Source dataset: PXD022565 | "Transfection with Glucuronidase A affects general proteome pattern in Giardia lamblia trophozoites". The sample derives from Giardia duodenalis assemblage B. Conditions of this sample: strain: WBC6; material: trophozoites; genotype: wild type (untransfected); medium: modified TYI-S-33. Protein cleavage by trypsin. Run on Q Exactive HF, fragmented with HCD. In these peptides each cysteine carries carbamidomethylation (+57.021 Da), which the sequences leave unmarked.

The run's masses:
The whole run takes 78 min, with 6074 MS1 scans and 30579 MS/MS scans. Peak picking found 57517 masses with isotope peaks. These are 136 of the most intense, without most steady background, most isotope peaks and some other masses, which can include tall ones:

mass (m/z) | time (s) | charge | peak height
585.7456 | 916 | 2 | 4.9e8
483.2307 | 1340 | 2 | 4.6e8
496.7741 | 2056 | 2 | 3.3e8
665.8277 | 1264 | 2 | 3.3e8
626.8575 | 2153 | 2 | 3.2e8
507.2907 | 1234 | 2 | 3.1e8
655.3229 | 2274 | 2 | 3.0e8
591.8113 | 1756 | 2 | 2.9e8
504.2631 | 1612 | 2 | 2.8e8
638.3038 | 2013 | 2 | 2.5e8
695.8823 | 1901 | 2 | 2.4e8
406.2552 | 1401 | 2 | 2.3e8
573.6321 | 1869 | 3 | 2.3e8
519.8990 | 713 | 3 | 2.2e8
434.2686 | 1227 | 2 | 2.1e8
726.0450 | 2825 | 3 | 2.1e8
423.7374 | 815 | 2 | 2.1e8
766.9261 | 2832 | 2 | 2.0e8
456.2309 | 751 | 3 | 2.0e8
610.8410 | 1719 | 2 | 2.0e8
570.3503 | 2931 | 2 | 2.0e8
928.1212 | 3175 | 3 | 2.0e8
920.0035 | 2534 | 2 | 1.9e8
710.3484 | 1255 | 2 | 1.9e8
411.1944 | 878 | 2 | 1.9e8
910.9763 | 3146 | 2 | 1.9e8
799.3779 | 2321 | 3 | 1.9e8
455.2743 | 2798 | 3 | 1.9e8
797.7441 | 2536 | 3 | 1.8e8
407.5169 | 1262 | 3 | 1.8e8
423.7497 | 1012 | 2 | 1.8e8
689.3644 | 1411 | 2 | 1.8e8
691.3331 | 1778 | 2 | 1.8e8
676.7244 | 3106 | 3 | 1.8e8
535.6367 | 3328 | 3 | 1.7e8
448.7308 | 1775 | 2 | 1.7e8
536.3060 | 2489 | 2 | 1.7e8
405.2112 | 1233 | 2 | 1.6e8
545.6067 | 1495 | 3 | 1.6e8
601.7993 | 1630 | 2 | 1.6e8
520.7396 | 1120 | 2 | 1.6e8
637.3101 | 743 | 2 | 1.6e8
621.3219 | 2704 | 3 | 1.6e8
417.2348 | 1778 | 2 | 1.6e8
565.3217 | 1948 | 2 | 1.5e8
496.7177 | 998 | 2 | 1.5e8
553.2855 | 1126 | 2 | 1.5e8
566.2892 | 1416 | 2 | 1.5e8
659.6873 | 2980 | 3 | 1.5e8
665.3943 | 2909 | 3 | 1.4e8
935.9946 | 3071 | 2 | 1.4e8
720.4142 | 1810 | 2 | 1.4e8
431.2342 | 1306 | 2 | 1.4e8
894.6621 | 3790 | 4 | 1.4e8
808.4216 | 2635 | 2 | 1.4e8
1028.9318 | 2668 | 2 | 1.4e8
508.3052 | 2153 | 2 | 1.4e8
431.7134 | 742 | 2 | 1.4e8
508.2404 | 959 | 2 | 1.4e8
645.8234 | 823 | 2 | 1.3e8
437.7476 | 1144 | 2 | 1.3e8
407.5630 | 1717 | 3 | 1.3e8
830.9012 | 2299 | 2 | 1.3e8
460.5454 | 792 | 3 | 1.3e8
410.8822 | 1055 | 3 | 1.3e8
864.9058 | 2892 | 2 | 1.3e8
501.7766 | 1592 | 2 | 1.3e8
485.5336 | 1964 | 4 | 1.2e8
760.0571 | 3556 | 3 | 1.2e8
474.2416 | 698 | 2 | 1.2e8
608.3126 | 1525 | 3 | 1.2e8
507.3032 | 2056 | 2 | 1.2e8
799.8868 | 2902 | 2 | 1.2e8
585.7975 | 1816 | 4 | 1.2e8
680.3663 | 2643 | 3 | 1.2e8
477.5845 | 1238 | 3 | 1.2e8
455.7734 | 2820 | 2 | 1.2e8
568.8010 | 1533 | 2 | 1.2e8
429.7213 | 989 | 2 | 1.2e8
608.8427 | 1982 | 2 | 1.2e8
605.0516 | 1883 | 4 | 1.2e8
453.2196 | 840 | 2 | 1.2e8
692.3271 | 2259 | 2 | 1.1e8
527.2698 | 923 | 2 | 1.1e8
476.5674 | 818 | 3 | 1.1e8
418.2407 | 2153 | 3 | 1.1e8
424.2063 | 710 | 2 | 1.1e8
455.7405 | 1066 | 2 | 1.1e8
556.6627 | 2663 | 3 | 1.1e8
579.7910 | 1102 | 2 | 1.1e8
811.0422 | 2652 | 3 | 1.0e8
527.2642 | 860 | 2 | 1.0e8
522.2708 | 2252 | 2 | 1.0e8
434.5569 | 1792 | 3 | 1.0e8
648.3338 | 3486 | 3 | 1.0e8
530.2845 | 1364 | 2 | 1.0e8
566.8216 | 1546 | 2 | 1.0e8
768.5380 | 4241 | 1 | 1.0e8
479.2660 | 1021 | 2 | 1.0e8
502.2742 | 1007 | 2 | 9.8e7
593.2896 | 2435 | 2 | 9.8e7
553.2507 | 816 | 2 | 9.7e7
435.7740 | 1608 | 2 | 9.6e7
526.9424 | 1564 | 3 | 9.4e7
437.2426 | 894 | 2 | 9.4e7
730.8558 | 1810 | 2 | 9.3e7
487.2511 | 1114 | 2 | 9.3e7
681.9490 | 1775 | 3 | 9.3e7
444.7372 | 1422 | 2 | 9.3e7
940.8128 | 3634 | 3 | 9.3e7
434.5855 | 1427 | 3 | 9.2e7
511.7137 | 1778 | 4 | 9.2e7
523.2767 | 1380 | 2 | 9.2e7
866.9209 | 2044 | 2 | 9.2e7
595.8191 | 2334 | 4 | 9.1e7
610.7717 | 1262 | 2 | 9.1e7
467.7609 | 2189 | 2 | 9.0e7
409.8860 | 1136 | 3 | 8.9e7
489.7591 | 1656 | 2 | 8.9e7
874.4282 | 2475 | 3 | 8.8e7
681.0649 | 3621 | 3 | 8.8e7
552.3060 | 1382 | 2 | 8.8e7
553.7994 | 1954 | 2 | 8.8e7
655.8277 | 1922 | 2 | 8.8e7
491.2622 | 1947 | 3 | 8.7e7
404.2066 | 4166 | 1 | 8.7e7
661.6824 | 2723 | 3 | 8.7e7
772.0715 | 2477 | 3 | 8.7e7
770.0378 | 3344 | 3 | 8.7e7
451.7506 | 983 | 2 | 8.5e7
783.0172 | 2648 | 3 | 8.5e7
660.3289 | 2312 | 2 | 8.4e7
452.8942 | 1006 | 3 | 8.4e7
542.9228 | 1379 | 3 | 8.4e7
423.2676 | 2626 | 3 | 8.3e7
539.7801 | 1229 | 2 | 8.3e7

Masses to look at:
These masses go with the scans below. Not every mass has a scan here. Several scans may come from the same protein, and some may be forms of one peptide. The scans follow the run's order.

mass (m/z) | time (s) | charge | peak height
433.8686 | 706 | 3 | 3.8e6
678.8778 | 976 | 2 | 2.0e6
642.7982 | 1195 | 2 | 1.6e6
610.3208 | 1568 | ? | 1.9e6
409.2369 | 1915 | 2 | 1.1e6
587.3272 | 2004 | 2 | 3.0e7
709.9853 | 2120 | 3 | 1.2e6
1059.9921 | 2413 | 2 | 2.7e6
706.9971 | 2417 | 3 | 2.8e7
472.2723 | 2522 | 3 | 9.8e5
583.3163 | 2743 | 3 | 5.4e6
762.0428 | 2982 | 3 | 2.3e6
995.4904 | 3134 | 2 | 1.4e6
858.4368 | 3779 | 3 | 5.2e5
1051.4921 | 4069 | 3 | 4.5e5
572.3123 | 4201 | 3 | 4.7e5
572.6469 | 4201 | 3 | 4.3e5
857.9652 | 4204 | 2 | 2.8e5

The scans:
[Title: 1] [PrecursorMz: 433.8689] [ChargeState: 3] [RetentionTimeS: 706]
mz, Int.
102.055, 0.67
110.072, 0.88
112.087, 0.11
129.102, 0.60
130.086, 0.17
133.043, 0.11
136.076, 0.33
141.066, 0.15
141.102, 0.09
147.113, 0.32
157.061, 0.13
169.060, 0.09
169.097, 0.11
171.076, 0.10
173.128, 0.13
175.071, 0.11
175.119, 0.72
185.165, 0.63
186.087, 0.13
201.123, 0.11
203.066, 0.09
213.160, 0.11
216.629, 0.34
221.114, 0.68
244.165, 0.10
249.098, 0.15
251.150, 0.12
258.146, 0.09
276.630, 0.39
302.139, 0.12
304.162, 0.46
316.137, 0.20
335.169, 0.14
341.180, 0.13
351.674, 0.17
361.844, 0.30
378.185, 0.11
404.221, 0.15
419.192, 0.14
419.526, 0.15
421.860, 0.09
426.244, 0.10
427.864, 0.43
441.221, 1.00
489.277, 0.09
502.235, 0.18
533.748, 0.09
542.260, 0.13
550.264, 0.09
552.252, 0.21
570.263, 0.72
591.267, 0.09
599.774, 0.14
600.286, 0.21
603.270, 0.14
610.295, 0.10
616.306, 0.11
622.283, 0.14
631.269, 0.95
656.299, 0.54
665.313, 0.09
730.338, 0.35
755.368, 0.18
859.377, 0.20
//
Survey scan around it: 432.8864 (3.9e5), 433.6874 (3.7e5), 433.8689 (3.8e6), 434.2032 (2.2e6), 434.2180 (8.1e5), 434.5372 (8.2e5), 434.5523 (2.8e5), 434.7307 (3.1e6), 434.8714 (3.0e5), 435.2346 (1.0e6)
What each peak is: 175.12 is y1 +R; 304.16 is y2 +E; 441.22 is y3 +H; 221.11 is y3²⁺; 570.26 is y4 +E; 335.17 is y5²⁺ +V; 542.26 is y8²⁺ +REE; 361.84 is y8³⁺; 599.77 is y9²⁺ +D; 631.27 is b5; 316.14 is b5²⁺; 730.34 is b6 +V; 859.38 is b7 +E; 552.25 is y4-H2O; 276.63 is y4-H2O²⁺; 533.75 is y8-NH3²⁺; 591.27 is y9-NH3²⁺; 603.27 is a5; 427.86 is prec-H2O³⁺; 102.06 is imm E; 110.07 is imm H; 112.09 is imm R-NH3
ID: TDREEVEHER, firm, 99%

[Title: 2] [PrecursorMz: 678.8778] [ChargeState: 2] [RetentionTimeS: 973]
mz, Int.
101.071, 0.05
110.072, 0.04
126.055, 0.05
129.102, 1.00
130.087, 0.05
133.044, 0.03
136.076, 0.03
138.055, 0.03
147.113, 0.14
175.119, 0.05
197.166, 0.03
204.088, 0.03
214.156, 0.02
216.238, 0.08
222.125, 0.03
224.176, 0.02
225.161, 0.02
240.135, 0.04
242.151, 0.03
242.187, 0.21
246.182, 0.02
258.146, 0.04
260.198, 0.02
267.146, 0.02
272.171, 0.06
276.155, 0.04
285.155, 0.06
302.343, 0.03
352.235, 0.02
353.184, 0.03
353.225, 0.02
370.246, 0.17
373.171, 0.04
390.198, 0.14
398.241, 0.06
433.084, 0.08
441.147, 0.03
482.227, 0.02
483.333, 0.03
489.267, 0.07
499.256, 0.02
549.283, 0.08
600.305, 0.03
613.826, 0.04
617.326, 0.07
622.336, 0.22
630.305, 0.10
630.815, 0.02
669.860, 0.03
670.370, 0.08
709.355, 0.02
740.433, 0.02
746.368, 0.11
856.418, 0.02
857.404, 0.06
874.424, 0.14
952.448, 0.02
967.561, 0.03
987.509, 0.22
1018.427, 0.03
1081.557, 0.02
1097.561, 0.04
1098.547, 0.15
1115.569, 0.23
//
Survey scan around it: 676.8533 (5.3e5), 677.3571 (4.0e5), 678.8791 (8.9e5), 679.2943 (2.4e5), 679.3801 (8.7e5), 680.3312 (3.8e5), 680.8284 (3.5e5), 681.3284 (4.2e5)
What each peak is: 147.11 is y1 +K; 276.16 is y2 +E; 390.20 is y3 +N; 489.27 is y4 +V; 617.33 is y5 +Q; 746.37 is y6 +E; 874.42 is y7 +Q; 987.51 is y8 +L; 1115.57 is y9 +Q; 622.34 is y10²⁺ +K; 242.19 is b2 +IK; 370.25 is b3 +Q; 483.33 is b4 +L; 740.43 is b6 +QE; 967.56 is b8 +QV; 129.10 is y1-H2O; 130.09 is y1-NH3; 258.15 is y2-H2O; 373.17 is y3-NH3; 600.31 is y5-NH3; 856.42 is y7-H2O; 857.40 is y7-NH3; 1097.56 is y9-H2O; 1098.55 is y9-NH3; 549.28 is y9-H2O²⁺; 613.83 is y10-NH3²⁺; 224.18 is b2-H2O; 225.16 is b2-NH3; 352.24 is b3-H2O; 670.37 is prec-NH3²⁺; 214.16 is QL-CO internal; 242.15 is QL internal; 101.07 is imm Q
ID: IKQLQEQVNEK, firm, 99%

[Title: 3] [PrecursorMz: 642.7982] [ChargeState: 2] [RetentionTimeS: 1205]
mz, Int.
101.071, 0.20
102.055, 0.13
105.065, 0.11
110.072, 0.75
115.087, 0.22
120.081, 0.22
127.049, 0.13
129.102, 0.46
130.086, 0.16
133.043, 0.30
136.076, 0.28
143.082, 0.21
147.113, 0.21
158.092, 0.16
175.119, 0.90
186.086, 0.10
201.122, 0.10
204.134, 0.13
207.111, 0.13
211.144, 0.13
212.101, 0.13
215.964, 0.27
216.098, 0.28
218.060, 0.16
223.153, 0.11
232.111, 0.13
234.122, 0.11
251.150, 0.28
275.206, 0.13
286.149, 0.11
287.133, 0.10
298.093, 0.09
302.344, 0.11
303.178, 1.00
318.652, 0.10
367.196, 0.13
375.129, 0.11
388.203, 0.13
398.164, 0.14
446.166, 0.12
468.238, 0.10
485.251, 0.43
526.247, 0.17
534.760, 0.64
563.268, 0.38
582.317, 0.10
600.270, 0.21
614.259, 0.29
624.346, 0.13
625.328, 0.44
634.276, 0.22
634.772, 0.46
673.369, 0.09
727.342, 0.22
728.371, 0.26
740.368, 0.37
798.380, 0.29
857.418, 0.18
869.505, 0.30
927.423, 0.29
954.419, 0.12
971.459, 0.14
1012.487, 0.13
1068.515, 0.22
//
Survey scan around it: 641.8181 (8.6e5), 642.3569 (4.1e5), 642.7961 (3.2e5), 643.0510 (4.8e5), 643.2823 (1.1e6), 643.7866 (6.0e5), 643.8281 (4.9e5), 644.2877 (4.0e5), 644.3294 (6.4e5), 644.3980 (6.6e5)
What each peak is: 147.11 is y1 +K; 204.13 is y2 +G; 367.20 is y3 +Y; 614.26 is y5 +SC; 727.34 is y6 +L; 798.38 is y7 +A; 927.42 is y8 +E; 143.08 is b2 +AA; 129.10 is y1-H2O; 130.09 is y1-NH3; 212.10 is b3-H2O; 115.09 is a2; 287.13 is ASQ internal; 101.07 is imm Q; 102.06 is imm E; 133.04 is imm C(cam); 136.08 is imm Y
ID: AASQEALSCYGK, firm, 99%
Likely also present: CGPNEKDYFR (2+), giving 175.12 is y1; 218.06 is b2; 485.25 is y3; 728.37 is y5; 857.42 is y6; 971.46 is y7; 1068.52 is y8

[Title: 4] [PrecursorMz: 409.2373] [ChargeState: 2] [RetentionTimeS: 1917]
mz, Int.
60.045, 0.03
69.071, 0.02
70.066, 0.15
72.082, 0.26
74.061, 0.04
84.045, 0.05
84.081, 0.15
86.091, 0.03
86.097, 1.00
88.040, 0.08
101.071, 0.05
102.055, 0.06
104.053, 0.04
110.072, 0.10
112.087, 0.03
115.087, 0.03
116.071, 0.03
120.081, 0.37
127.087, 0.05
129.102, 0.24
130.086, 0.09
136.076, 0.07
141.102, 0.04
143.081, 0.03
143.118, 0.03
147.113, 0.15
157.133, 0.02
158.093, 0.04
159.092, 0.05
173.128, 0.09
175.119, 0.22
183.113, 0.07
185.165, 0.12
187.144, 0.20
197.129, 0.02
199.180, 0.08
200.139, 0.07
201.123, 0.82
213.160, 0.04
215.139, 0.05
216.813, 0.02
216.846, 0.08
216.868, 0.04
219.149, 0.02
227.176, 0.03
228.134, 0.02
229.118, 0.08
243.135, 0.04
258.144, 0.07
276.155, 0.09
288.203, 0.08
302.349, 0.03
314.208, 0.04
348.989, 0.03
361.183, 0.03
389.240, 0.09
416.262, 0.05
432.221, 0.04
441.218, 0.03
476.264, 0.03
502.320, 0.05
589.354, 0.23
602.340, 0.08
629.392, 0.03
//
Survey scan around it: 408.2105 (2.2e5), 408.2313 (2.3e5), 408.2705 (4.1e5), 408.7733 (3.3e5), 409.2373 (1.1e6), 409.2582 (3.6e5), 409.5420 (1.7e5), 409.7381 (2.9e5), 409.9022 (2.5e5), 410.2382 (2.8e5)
What each peak is: 147.11 is y1 +K; 276.16 is y2 +E; 389.24 is y3 +I; 502.32 is y4 +I; 589.35 is y5 +S; 229.12 is b2 +DI; 129.10 is y1-H2O; 130.09 is y1-NH3; 258.14 is y2-H2O; 88.04 is a1; 201.12 is a2; 199.18 is II-CO internal; 215.14 is IE-CO internal; 227.18 is II internal; 243.14 is IE internal; 314.21 is ISI internal; 60.05 is imm S; 84.05 is imm E-H2O; 84.08 is imm K-NH3; 86.10 is imm L/I; 102.06 is imm E
ID: DISIIEK, fair, 80%

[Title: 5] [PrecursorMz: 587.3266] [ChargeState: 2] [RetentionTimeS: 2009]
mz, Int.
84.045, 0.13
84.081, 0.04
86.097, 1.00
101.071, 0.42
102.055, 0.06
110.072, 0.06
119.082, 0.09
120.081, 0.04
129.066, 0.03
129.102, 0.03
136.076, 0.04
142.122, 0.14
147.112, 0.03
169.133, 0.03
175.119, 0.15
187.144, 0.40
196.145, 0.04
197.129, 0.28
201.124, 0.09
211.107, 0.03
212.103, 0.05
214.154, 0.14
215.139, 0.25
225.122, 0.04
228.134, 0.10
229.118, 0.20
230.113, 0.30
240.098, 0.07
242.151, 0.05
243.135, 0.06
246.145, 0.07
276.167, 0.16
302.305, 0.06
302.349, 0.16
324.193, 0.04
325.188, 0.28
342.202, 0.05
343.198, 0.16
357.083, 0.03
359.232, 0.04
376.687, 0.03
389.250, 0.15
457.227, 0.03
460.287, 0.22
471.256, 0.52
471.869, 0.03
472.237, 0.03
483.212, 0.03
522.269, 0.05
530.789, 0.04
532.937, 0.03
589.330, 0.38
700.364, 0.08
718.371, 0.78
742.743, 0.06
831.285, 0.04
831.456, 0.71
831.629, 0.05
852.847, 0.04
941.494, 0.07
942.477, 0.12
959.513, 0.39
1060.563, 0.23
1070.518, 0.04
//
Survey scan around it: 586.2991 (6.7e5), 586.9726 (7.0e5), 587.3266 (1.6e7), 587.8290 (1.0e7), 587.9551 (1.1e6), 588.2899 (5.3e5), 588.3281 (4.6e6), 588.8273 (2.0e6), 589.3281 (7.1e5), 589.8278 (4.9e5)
What each peak is: 175.12 is y1 +R; 276.17 is y2 +T; 389.25 is y3 +L; 460.29 is y4 +A; 589.33 is y5 +E; 718.37 is y6 +E; 831.46 is y7 +L; 959.51 is y8 +Q; 1060.56 is y9 +T; 530.79 is y9²⁺; 215.14 is b2 +IT; 343.20 is b3 +Q; 700.36 is y6-H2O; 471.26 is y8-H2O²⁺; 522.27 is y9-NH3²⁺; 197.13 is b2-H2O; 325.19 is b3-H2O; 187.14 is a2; 212.10 is TQ-H2O internal; 214.15 is QL-CO internal; 225.12 is LE-H2O internal; 230.11 is TQ internal; 242.15 is QL internal; 243.14 is LE internal; 472.24 is TQLE internal; 84.05 is imm E-H2O; 86.10 is imm L/I; 101.07 is imm Q; 102.06 is imm E
ID: ITQLEEALTR, firm, 99%

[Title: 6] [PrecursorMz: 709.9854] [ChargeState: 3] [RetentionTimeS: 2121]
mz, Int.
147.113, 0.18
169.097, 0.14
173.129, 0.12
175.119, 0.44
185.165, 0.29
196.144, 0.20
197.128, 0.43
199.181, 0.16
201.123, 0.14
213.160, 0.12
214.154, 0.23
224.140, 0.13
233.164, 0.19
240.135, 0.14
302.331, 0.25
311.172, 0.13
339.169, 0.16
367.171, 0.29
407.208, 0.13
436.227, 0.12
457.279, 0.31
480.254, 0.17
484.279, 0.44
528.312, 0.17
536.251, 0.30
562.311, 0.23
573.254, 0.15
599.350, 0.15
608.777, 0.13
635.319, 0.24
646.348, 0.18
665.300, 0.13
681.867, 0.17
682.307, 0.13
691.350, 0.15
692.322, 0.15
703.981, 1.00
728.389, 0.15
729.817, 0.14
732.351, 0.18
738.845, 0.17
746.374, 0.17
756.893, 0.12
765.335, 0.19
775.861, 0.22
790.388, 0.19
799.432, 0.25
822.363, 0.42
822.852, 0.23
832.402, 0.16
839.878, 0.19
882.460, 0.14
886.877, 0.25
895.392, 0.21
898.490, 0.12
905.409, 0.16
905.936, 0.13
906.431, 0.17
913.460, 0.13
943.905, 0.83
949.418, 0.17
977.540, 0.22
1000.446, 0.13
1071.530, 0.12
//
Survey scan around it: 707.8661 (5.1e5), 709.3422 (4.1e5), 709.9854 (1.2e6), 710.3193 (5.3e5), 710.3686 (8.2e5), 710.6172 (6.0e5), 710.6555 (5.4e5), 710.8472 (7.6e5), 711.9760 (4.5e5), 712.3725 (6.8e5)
What each peak is: 175.12 is y1 +R; 573.25 is y9²⁺; 608.78 is y10²⁺ +A; 682.31 is y11²⁺ +F; 738.85 is y12²⁺ +L; 839.88 is y14²⁺ +SD; 765.34 is b7; 895.39 is b8-NH3; 703.98 is prec-H2O³⁺
ID: ANTYSDLFAPPDEECSRR, good, 90%

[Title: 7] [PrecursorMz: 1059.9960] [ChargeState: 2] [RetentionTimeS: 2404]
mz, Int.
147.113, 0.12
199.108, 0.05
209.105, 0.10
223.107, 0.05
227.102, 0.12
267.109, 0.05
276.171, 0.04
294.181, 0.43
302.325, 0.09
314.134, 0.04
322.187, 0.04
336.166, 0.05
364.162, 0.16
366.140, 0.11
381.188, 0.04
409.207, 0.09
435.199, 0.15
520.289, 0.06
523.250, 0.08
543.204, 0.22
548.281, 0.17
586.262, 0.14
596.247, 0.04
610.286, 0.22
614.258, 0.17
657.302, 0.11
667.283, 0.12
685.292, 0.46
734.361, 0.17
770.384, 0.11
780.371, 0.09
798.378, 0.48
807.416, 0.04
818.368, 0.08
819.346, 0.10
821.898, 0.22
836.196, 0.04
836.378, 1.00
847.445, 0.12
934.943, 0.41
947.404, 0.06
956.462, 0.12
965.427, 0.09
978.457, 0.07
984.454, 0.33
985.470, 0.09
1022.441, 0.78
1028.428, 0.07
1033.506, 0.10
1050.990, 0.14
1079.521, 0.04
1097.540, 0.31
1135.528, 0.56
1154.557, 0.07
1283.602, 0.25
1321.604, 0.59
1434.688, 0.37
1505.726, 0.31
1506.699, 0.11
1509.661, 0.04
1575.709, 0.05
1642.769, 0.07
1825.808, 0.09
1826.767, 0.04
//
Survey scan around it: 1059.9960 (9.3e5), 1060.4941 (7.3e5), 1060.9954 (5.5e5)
What each peak is: 147.11 is y1 +K; 294.18 is y2 +F; 409.21 is y3 +D; 523.25 is y4 +N; 610.29 is y5 +S; 836.38 is y7 +PE; 965.43 is y8 +E; 1022.44 is y9 +G; 1135.53 is y10 +L; 1321.60 is y11 +W; 1434.69 is y12 +L; 1505.73 is y13 +A; 1642.77 is y14 +H; 821.90 is y14²⁺; 934.94 is y16²⁺ +PE; 978.46 is y17²⁺ +S; 614.26 is b5; 685.29 is b6 +A; 798.38 is b7 +L; 984.45 is b8 +W; 1097.54 is b9 +L; 1154.56 is b10 +G; 1283.60 is b11 +E; 1825.81 is b16; 276.17 is y2-H2O; 818.37 is y7-H2O; 819.35 is y7-NH3; 947.40 is y8-H2O; 596.25 is b5-H2O; 667.28 is b6-H2O; 780.37 is b7-H2O; 1079.52 is b9-H2O; 223.11 is a2; 586.26 is a5; 657.30 is a6; 770.38 is a7; 956.46 is a8; 1050.99 is prec-H2O²⁺; 199.11 is PE-CO internal; 209.11 is HA internal; 227.10 is PE internal; 267.11 is EH internal; 314.13 is SPE internal; 322.19 is HAL internal; 364.16 is PEH internal; 435.20 is PEHA internal; 543.20 is PESND internal; 548.28 is PEHAL internal; 734.36 is PEHALW internal
ID: YSPEHALWLGEPESNDFK, firm, 99%

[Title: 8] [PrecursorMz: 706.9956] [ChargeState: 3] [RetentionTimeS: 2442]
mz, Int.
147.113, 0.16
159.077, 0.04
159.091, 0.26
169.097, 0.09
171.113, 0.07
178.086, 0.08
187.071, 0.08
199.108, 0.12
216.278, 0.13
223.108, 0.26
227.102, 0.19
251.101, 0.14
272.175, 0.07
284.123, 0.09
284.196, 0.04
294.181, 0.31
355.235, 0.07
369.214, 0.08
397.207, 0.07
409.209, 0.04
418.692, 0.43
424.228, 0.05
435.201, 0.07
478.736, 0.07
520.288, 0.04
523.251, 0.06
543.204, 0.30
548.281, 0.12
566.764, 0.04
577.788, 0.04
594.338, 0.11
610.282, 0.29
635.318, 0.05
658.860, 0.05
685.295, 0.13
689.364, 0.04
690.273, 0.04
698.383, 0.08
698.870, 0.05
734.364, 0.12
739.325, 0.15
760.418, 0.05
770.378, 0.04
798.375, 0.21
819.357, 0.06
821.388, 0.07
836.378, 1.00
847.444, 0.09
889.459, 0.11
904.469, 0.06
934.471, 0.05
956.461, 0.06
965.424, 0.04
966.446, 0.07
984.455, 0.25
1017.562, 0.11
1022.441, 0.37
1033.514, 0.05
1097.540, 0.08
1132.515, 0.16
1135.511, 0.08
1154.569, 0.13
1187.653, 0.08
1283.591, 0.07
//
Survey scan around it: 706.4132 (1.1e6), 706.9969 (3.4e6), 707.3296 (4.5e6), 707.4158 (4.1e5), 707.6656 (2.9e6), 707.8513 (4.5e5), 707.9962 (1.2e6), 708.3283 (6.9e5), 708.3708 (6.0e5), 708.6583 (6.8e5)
Same neutral mass as scan 7, at another charge. The peaks in common include scan 7's y1, y2, y3, y4, y5, y7, y8 and y9.
What each peak is: 147.11 is y1 +K; 294.18 is y2 +F; 409.21 is y3 +D; 523.25 is y4 +N; 610.28 is y5 +S; 739.33 is y6 +E; 836.38 is y7 +P; 418.69 is y7²⁺; 965.42 is y8 +E; 1022.44 is y9 +G; 251.10 is b2 +YS; 685.30 is b6; 798.38 is b7 +L; 984.46 is b8 +W; 1097.54 is b9 +L; 1154.57 is b10 +G; 577.79 is b10²⁺; 819.36 is y7-NH3; 966.45 is b8-H2O; 223.11 is a2; 770.38 is a7; 956.46 is a8; 159.08 is GE-CO internal; 171.11 is LG internal; 187.07 is GE internal; 199.11 is PE-CO internal; 227.10 is PE internal; 284.12 is GEP internal; 397.21 is LGEP internal; 435.20 is PEHA internal; 543.20 is PESND internal; 548.28 is PEHAL internal; 690.27 is PESNDF internal; 734.36 is PEHALW internal; 159.09 is imm W
ID: YSPEHALWLGEPESNDFK, firm, 99%

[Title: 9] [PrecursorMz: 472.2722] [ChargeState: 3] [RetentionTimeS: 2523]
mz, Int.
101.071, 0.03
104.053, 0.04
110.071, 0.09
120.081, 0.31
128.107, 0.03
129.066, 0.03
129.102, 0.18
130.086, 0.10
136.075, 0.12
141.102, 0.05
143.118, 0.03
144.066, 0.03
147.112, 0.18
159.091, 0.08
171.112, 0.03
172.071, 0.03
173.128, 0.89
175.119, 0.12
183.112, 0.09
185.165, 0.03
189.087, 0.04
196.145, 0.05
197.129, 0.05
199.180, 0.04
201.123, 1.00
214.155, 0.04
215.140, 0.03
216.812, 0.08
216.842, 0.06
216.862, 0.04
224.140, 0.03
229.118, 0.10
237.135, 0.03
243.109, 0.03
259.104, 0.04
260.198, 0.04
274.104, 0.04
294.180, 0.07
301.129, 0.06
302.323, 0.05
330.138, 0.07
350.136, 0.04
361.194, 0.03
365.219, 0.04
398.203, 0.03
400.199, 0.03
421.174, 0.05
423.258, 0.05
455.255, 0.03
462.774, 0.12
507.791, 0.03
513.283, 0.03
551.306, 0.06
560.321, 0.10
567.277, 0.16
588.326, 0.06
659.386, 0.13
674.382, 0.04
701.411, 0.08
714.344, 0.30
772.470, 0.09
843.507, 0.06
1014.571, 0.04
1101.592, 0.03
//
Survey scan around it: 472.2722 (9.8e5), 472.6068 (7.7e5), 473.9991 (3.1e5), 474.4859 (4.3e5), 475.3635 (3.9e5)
What each peak is: 147.11 is y1 +K; 260.20 is y2 +L; 423.26 is y3 +Y; 560.32 is y4 +H; 659.39 is y5 +V; 772.47 is y6 +I; 843.51 is y7 +A; 1014.57 is y9 +GN; 507.79 is y9²⁺; 551.31 is y10²⁺ +S; 201.12 is b2 +SL; 129.10 is y1-H2O; 130.09 is y1-NH3; 183.11 is b2-H2O; 173.13 is a2; 172.07 is GN internal; 237.14 is VH internal; 243.11 is GNA internal; 259.10 is SGN internal; 301.13 is HY internal; 330.14 is SGNA internal; 400.20 is VHY internal; 513.28 is IVHY internal; 110.07 is imm H; 136.08 is imm Y
ID: SLLSGNAIVHYLK, firm, 99%

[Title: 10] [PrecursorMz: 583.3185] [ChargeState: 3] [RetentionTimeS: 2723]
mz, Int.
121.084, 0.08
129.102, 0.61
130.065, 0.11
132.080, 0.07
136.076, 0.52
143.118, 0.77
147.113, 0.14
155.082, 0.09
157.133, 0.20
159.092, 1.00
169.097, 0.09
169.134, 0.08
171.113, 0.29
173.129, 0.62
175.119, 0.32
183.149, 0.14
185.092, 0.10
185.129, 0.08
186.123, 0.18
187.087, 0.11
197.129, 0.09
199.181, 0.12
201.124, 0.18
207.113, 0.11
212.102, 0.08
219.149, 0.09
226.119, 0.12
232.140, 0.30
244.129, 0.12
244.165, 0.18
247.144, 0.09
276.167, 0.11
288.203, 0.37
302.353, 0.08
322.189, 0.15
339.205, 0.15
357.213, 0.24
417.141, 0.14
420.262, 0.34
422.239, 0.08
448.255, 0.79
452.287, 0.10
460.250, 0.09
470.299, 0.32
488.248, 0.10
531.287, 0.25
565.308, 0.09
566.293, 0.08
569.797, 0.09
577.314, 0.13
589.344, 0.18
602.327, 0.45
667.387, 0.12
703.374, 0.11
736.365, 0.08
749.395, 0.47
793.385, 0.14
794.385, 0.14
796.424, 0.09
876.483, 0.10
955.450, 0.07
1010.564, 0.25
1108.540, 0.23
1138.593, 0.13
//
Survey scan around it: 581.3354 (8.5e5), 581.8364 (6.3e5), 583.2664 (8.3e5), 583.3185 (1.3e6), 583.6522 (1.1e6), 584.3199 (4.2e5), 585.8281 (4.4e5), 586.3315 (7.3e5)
What each peak is: 175.12 is y1 +R; 288.20 is y2 +L; 667.39 is y5 +HLE; 796.42 is y6 +E; 1138.59 is y9 +NDL; 569.80 is y9²⁺; 703.37 is y12²⁺ +GPI; 212.10 is b2-H2O; 577.31 is prec-H2O³⁺
ID: QTLGPINDLEHLELR, good, 90%
Likely also present: DDWFAAIDGR (2+), giving 232.14 is y2; 417.14 is b3; 460.25 is y4; 531.29 is y5; 602.33 is y6; 749.40 is y7

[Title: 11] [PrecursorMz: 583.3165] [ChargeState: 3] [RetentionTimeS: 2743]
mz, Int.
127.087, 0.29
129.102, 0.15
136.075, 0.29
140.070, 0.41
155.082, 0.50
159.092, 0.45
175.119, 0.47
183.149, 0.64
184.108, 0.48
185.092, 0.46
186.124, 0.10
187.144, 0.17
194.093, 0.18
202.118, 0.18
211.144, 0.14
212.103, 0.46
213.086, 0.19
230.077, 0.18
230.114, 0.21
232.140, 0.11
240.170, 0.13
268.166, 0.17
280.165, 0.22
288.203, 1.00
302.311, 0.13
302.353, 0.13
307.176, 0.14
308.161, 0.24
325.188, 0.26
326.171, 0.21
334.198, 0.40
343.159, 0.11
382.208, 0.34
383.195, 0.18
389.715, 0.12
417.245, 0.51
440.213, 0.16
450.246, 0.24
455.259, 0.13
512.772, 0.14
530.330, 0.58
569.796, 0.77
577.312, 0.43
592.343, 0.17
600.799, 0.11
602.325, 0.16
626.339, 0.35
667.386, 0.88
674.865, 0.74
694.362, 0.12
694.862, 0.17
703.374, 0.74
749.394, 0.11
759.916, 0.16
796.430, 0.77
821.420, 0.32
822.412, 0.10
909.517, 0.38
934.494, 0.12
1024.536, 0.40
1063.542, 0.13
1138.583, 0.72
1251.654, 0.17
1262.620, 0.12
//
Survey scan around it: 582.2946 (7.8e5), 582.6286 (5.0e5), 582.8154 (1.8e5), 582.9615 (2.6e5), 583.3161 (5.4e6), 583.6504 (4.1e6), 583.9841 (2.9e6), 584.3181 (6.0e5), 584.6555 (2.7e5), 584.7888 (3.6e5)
The same precursor as scan 10 and at about the same time. Shared peaks include scan 10's y1, y2, y5, y6, y9, y9²⁺ and y12²⁺.
What each peak is: 175.12 is y1 +R; 288.20 is y2 +L; 417.25 is y3 +E; 530.33 is y4 +L; 667.39 is y5 +H; 334.20 is y5²⁺; 796.43 is y6 +E; 909.52 is y7 +L; 455.26 is y7²⁺; 1024.54 is y8 +D; 512.77 is y8²⁺; 1138.58 is y9 +N; 569.80 is y9²⁺; 1251.65 is y10 +I; 626.34 is y10²⁺; 674.87 is y11²⁺ +P; 703.37 is y12²⁺ +G; 759.92 is y13²⁺ +L; 230.11 is b2 +QT; 389.72 is y6-H2O²⁺; 694.36 is y12-H2O²⁺; 694.86 is y12-NH3²⁺; 212.10 is b2-H2O; 213.09 is b2-NH3; 325.19 is b3-H2O; 326.17 is b3-NH3; 382.21 is b4-H2O; 383.20 is b4-NH3; 592.34 is b6-H2O; 821.42 is b8-H2O; 934.49 is b9-H2O; 1063.54 is b10-H2O; 600.80 is b11-H2O²⁺; 202.12 is a2; 577.31 is prec-H2O³⁺; 127.09 is GP-CO internal; 155.08 is GP internal; 183.15 is PI-CO internal; 211.14 is PI internal; 230.08 is ND internal; 268.17 is LGP internal; 343.16 is IND internal; 440.21 is PIND internal
ID: QTLGPINDLEHLELR, firm, 99%

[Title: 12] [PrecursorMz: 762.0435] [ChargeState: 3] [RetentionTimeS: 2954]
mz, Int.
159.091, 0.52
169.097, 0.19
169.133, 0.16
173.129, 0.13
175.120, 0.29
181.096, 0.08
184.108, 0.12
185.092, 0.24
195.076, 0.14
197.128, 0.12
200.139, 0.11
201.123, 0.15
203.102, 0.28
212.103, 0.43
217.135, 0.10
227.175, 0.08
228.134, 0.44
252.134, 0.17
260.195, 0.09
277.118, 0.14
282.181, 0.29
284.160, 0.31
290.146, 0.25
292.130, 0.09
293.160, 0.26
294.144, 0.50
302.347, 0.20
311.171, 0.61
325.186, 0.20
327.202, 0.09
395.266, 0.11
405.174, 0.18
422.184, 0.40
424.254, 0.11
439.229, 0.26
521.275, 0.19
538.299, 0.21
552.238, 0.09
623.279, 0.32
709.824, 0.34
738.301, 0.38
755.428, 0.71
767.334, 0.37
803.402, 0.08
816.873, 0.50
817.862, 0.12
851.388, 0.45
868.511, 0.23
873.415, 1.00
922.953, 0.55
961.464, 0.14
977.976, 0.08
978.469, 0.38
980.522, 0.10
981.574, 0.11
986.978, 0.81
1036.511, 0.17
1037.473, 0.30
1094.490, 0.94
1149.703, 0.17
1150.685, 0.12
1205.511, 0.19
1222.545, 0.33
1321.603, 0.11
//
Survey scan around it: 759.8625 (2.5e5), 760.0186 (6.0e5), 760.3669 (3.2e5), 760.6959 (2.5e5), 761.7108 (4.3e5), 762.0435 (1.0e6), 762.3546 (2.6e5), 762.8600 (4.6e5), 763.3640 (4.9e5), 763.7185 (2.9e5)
What each peak is: 175.12 is y1 +R; 422.18 is y3 +SC; 709.82 is y13²⁺; 767.33 is y14²⁺ +D; 816.87 is y15²⁺ +V; 873.42 is y16²⁺ +L; 922.95 is y17²⁺ +V; 986.98 is y18²⁺ +Q; 1036.51 is y19²⁺ +V; 212.10 is b2 +NP; 311.17 is b3 +V; 439.23 is b4 +Q; 538.30 is b5 +V; 977.98 is y18-H2O²⁺; 978.47 is y18-NH3²⁺; 195.08 is b2-NH3; 293.16 is b3-H2O; 294.14 is b3-NH3; 521.28 is b5-NH3; 184.11 is a2; 169.13 is PV-CO internal; 197.13 is PV internal; 200.14 is VQ-CO internal; 228.13 is VQ internal; 325.19 is PVQ internal; 327.20 is VQV internal; 424.25 is PVQV internal
ID: NPVQVLVDAVANSGPREDSCR as its M+1 isotope, good, 90%

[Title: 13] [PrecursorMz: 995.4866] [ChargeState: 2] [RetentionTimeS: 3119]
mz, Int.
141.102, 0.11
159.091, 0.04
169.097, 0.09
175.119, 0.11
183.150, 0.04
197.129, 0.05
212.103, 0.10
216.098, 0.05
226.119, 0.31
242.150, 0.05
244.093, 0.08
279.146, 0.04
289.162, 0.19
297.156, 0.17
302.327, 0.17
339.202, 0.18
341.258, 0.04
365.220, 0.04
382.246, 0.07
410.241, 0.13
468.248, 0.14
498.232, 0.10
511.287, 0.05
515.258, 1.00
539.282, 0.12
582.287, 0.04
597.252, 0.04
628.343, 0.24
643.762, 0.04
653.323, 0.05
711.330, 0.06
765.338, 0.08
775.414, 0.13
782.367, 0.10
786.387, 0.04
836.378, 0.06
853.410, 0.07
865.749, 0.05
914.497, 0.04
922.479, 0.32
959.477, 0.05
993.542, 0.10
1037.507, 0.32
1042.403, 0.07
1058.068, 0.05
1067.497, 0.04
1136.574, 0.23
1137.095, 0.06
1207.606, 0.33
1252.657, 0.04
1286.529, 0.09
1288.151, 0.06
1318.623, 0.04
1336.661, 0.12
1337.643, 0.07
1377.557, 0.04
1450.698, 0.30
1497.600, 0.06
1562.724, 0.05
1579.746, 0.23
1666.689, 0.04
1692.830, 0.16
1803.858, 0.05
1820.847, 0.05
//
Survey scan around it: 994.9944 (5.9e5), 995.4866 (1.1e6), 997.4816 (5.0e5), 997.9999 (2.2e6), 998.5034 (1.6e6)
What each peak is: no assignments
ID: unidentified

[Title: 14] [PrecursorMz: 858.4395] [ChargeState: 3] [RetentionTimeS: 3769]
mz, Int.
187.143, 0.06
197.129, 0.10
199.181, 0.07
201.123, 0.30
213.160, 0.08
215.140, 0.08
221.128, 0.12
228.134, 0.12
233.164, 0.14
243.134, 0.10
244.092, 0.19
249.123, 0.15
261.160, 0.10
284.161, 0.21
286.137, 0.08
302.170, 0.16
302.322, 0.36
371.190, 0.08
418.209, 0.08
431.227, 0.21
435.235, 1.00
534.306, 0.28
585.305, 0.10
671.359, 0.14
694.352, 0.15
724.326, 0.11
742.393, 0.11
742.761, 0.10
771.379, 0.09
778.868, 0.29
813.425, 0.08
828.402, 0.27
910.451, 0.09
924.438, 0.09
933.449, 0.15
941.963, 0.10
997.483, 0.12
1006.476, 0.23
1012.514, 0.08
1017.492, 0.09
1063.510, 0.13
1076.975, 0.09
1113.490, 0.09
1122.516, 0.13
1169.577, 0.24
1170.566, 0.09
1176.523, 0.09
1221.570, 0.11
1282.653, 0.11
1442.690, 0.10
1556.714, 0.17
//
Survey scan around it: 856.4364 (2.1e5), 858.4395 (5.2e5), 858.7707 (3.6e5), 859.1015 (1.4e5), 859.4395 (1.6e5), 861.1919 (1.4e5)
What each peak is: 435.24 is y3 +PYR; 534.31 is y4 +V; 671.36 is y5 +H; 742.39 is y6 +A; 813.43 is y7 +A; 1169.58 is y10 +NQN; 1282.65 is y11 +L; 1442.69 is y12 +C; 1556.71 is y13 +N; 778.87 is y13²⁺; 828.40 is y14²⁺ +V; 941.96 is y16²⁺ +QV; 1006.48 is y17²⁺ +E; 201.12 is b2 +SL; 302.17 is b3 +T; 418.21 is y3-NH3; 910.45 is y8-NH3; 933.45 is y16-NH3²⁺; 997.48 is y17-H2O²⁺; 284.16 is b3-H2O; 431.23 is b4-H2O; 187.14 is LT-CO internal; 197.13 is VP internal; 215.14 is LT internal; 221.13 is TF-CO internal; 228.13 is QV internal; 233.16 is FL-CO internal; 243.13 is LE internal; 249.12 is TF internal; 261.16 is FL internal; 371.19 is LEQ internal
ID: SLTFLEQVVNCLNQNAAHVPYR, firm, 99%

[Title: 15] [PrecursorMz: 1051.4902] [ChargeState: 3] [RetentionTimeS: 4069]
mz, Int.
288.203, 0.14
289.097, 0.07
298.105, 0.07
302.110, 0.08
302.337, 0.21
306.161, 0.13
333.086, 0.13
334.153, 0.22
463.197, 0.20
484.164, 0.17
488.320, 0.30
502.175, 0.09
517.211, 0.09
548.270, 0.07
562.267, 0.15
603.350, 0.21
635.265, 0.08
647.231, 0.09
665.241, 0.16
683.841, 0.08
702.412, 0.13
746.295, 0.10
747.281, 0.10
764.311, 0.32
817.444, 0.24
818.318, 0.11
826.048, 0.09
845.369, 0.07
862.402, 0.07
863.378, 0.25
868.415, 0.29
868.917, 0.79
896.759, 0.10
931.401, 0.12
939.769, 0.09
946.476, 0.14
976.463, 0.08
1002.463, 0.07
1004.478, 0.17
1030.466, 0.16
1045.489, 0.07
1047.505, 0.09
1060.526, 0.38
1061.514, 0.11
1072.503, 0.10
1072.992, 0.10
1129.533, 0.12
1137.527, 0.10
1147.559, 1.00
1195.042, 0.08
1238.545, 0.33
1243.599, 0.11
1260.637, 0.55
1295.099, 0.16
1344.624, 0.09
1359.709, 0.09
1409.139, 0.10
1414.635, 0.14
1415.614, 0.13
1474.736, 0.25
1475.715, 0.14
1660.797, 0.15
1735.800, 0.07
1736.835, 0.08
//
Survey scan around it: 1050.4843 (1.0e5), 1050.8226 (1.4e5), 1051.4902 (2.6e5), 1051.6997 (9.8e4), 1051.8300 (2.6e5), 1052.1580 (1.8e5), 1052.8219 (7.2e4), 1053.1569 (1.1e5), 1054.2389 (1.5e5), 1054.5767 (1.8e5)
What each peak is: 288.20 is y2 +IR; 488.32 is y4 +SL; 603.35 is y5 +D; 702.41 is y6 +V; 817.44 is y7 +D; 946.48 is y8 +E; 1060.53 is y9 +N; 1147.56 is y10 +S; 1260.64 is y11 +L; 1359.71 is y12 +V; 1474.74 is y13 +D; 1660.80 is y14 +W; 502.18 is b5; 665.24 is b6 +Y; 764.31 is b7 +V; 863.38 is b8 +V; 976.46 is b9 +L; 1047.51 is b10 +A; 1129.53 is y10-H2O; 1243.60 is y11-NH3; 298.11 is b3-H2O; 484.16 is b5-H2O; 647.23 is b6-H2O; 746.30 is b7-H2O; 845.37 is b8-H2O; 1045.49 is prec-H2O³⁺; 333.09 is CDG internal
ID: EADADYVVLACDGLWDVLSNEDVDSLIR, good, 90%

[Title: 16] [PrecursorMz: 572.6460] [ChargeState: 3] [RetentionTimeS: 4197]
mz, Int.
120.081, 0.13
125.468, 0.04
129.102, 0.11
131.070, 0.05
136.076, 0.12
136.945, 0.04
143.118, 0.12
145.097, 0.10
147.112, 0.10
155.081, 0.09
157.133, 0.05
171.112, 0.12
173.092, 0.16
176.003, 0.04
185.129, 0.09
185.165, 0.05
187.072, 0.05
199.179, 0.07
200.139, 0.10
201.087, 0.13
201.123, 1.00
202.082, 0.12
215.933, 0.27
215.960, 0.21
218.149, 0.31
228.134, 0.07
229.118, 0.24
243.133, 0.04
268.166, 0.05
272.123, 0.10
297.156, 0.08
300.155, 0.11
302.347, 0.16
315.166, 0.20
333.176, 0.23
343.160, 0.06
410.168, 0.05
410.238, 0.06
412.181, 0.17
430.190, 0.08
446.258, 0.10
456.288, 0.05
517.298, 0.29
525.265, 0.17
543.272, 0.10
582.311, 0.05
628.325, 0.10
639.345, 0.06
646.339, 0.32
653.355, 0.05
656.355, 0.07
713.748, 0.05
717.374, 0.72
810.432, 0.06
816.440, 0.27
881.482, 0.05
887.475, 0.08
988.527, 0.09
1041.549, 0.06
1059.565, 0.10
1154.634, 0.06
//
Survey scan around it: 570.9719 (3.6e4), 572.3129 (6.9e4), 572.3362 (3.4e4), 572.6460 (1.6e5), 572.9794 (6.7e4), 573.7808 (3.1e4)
What each peak is: 147.11 is y1 +K; 218.15 is y2 +A; 333.18 is y3 +D; 446.26 is y4 +L; 517.30 is y5 +A; 646.34 is y6 +E; 717.37 is y7 +A; 816.44 is y8 +V; 887.48 is y9 +A; 988.53 is y10 +T; 1059.57 is y11 +A; 229.12 is b2 +DL; 343.16 is b3 +N; 430.19 is b4 +S; 543.27 is b5 +I; 656.36 is b6 +I; 129.10 is y1-H2O; 200.14 is y2-H2O; 628.33 is y6-H2O; 1041.55 is y11-H2O; 1154.63 is y12-H2O; 412.18 is b4-H2O; 525.27 is b5-H2O; 810.43 is b8-H2O; 201.12 is a2; 315.17 is a3; 143.12 is AV-CO internal; 145.10 is AT-CO internal; 155.08 is AT-H2O internal; 157.13 is IA-CO internal; 171.11 is AV internal; 173.09 is AT internal; 185.13 is IA internal; 187.07 is DA internal; 201.09 is AE internal; 202.08 is NS internal; 228.13 is LN internal; 272.12 is AEA internal; 300.16 is VAE internal
ID: DLNSIIATAVAEALDAK as its M+1 isotope, firm, 99%

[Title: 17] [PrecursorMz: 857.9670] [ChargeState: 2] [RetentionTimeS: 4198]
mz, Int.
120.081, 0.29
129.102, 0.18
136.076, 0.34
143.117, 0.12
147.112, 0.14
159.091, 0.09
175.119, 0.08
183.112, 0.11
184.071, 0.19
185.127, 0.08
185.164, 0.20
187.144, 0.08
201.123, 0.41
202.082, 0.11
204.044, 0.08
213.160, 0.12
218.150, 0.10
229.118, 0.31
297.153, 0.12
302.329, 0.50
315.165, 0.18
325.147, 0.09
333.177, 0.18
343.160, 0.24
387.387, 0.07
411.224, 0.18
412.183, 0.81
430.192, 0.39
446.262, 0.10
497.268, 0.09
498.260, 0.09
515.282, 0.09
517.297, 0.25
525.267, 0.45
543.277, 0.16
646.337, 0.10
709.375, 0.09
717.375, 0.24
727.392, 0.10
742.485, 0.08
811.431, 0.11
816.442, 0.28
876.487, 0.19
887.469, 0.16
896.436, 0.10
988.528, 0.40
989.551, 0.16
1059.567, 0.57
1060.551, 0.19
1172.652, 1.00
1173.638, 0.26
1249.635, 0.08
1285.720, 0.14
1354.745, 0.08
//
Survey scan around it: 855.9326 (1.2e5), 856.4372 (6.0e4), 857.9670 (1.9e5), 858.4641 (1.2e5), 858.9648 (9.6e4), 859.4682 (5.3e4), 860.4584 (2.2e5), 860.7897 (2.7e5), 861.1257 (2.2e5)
What each peak is: 147.11 is y1 +K; 218.15 is y2 +A; 333.18 is y3 +D; 446.26 is y4 +L; 517.30 is y5 +A; 646.34 is y6 +E; 717.38 is y7 +A; 816.44 is y8 +V; 887.47 is y9 +A; 988.53 is y10 +T; 1059.57 is y11 +A; 1172.65 is y12 +I; 1285.72 is y13 +I; 229.12 is b2 +DL; 343.16 is b3 +N; 430.19 is b4 +S; 543.28 is b5 +I; 727.39 is b7 +IA; 129.10 is y1-H2O; 1354.75 is y14-H2O; 325.15 is b3-H2O; 412.18 is b4-H2O; 525.27 is b5-H2O; 709.38 is b7-H2O; 201.12 is a2; 315.17 is a3; 515.28 is a5; 184.07 is NS-H2O internal; 185.13 is IA internal; 202.08 is NS internal
ID: DLNSIIATAVAEALDAK, firm, 99%

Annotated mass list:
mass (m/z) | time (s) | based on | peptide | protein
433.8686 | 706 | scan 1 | TDREEVEHER | FACT complex subunit (A0A132NT06)
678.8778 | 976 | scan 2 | IKQLQEQVNEK | -
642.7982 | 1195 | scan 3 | AASQEALSCYGK | FACT complex subunit (A0A132NT06)
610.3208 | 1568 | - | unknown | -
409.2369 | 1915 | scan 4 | DISIIEK (uncertain) | FACT complex subunit (A0A132NT06), if the peptide is right
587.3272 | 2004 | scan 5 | ITQLEEALTR | -
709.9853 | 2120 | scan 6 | ANTYSDLFAPPDEECSRR | -
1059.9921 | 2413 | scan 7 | YSPEHALWLGEPESNDFK | -
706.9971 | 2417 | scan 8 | YSPEHALWLGEPESNDFK | -
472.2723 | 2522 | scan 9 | SLLSGNAIVHYLK | -
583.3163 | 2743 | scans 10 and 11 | QTLGPINDLEHLELR | -
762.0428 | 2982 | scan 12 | NPVQVLVDAVANSGPREDSCR as its M+1 isotope | -
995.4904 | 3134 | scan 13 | unknown | -
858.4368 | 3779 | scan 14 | SLTFLEQVVNCLNQNAAHVPYR | Kinesin motor domain protein/ Kinesin-9 (A0A132NRJ2)
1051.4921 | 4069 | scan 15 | EADADYVVLACDGLWDVLSNEDVDSLIR | -
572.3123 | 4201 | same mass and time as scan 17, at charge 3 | DLNSIIATAVAEALDAK | Kinesin motor domain protein/ Kinesin-9 (A0A132NRJ2)
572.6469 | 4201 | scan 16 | DLNSIIATAVAEALDAK as its M+1 isotope | Kinesin motor domain protein/ Kinesin-9 (A0A132NRJ2)
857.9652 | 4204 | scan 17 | DLNSIIATAVAEALDAK | Kinesin motor domain protein/ Kinesin-9 (A0A132NRJ2)

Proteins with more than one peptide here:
- Scans 1 and 3: 2 peptides of FACT complex subunit (QR46_2836, A0A132NT06). These scans cover residues 188-199 and 909-918 of its 1166 residues. Scan 4 may belong here too.
- Scans 14, 16 and 17: 2 peptides of Kinesin motor domain protein/ Kinesin-9 (QR46_3414, A0A132NRJ2). These scans cover residues 280-301 and 377-393 of its 787 residues.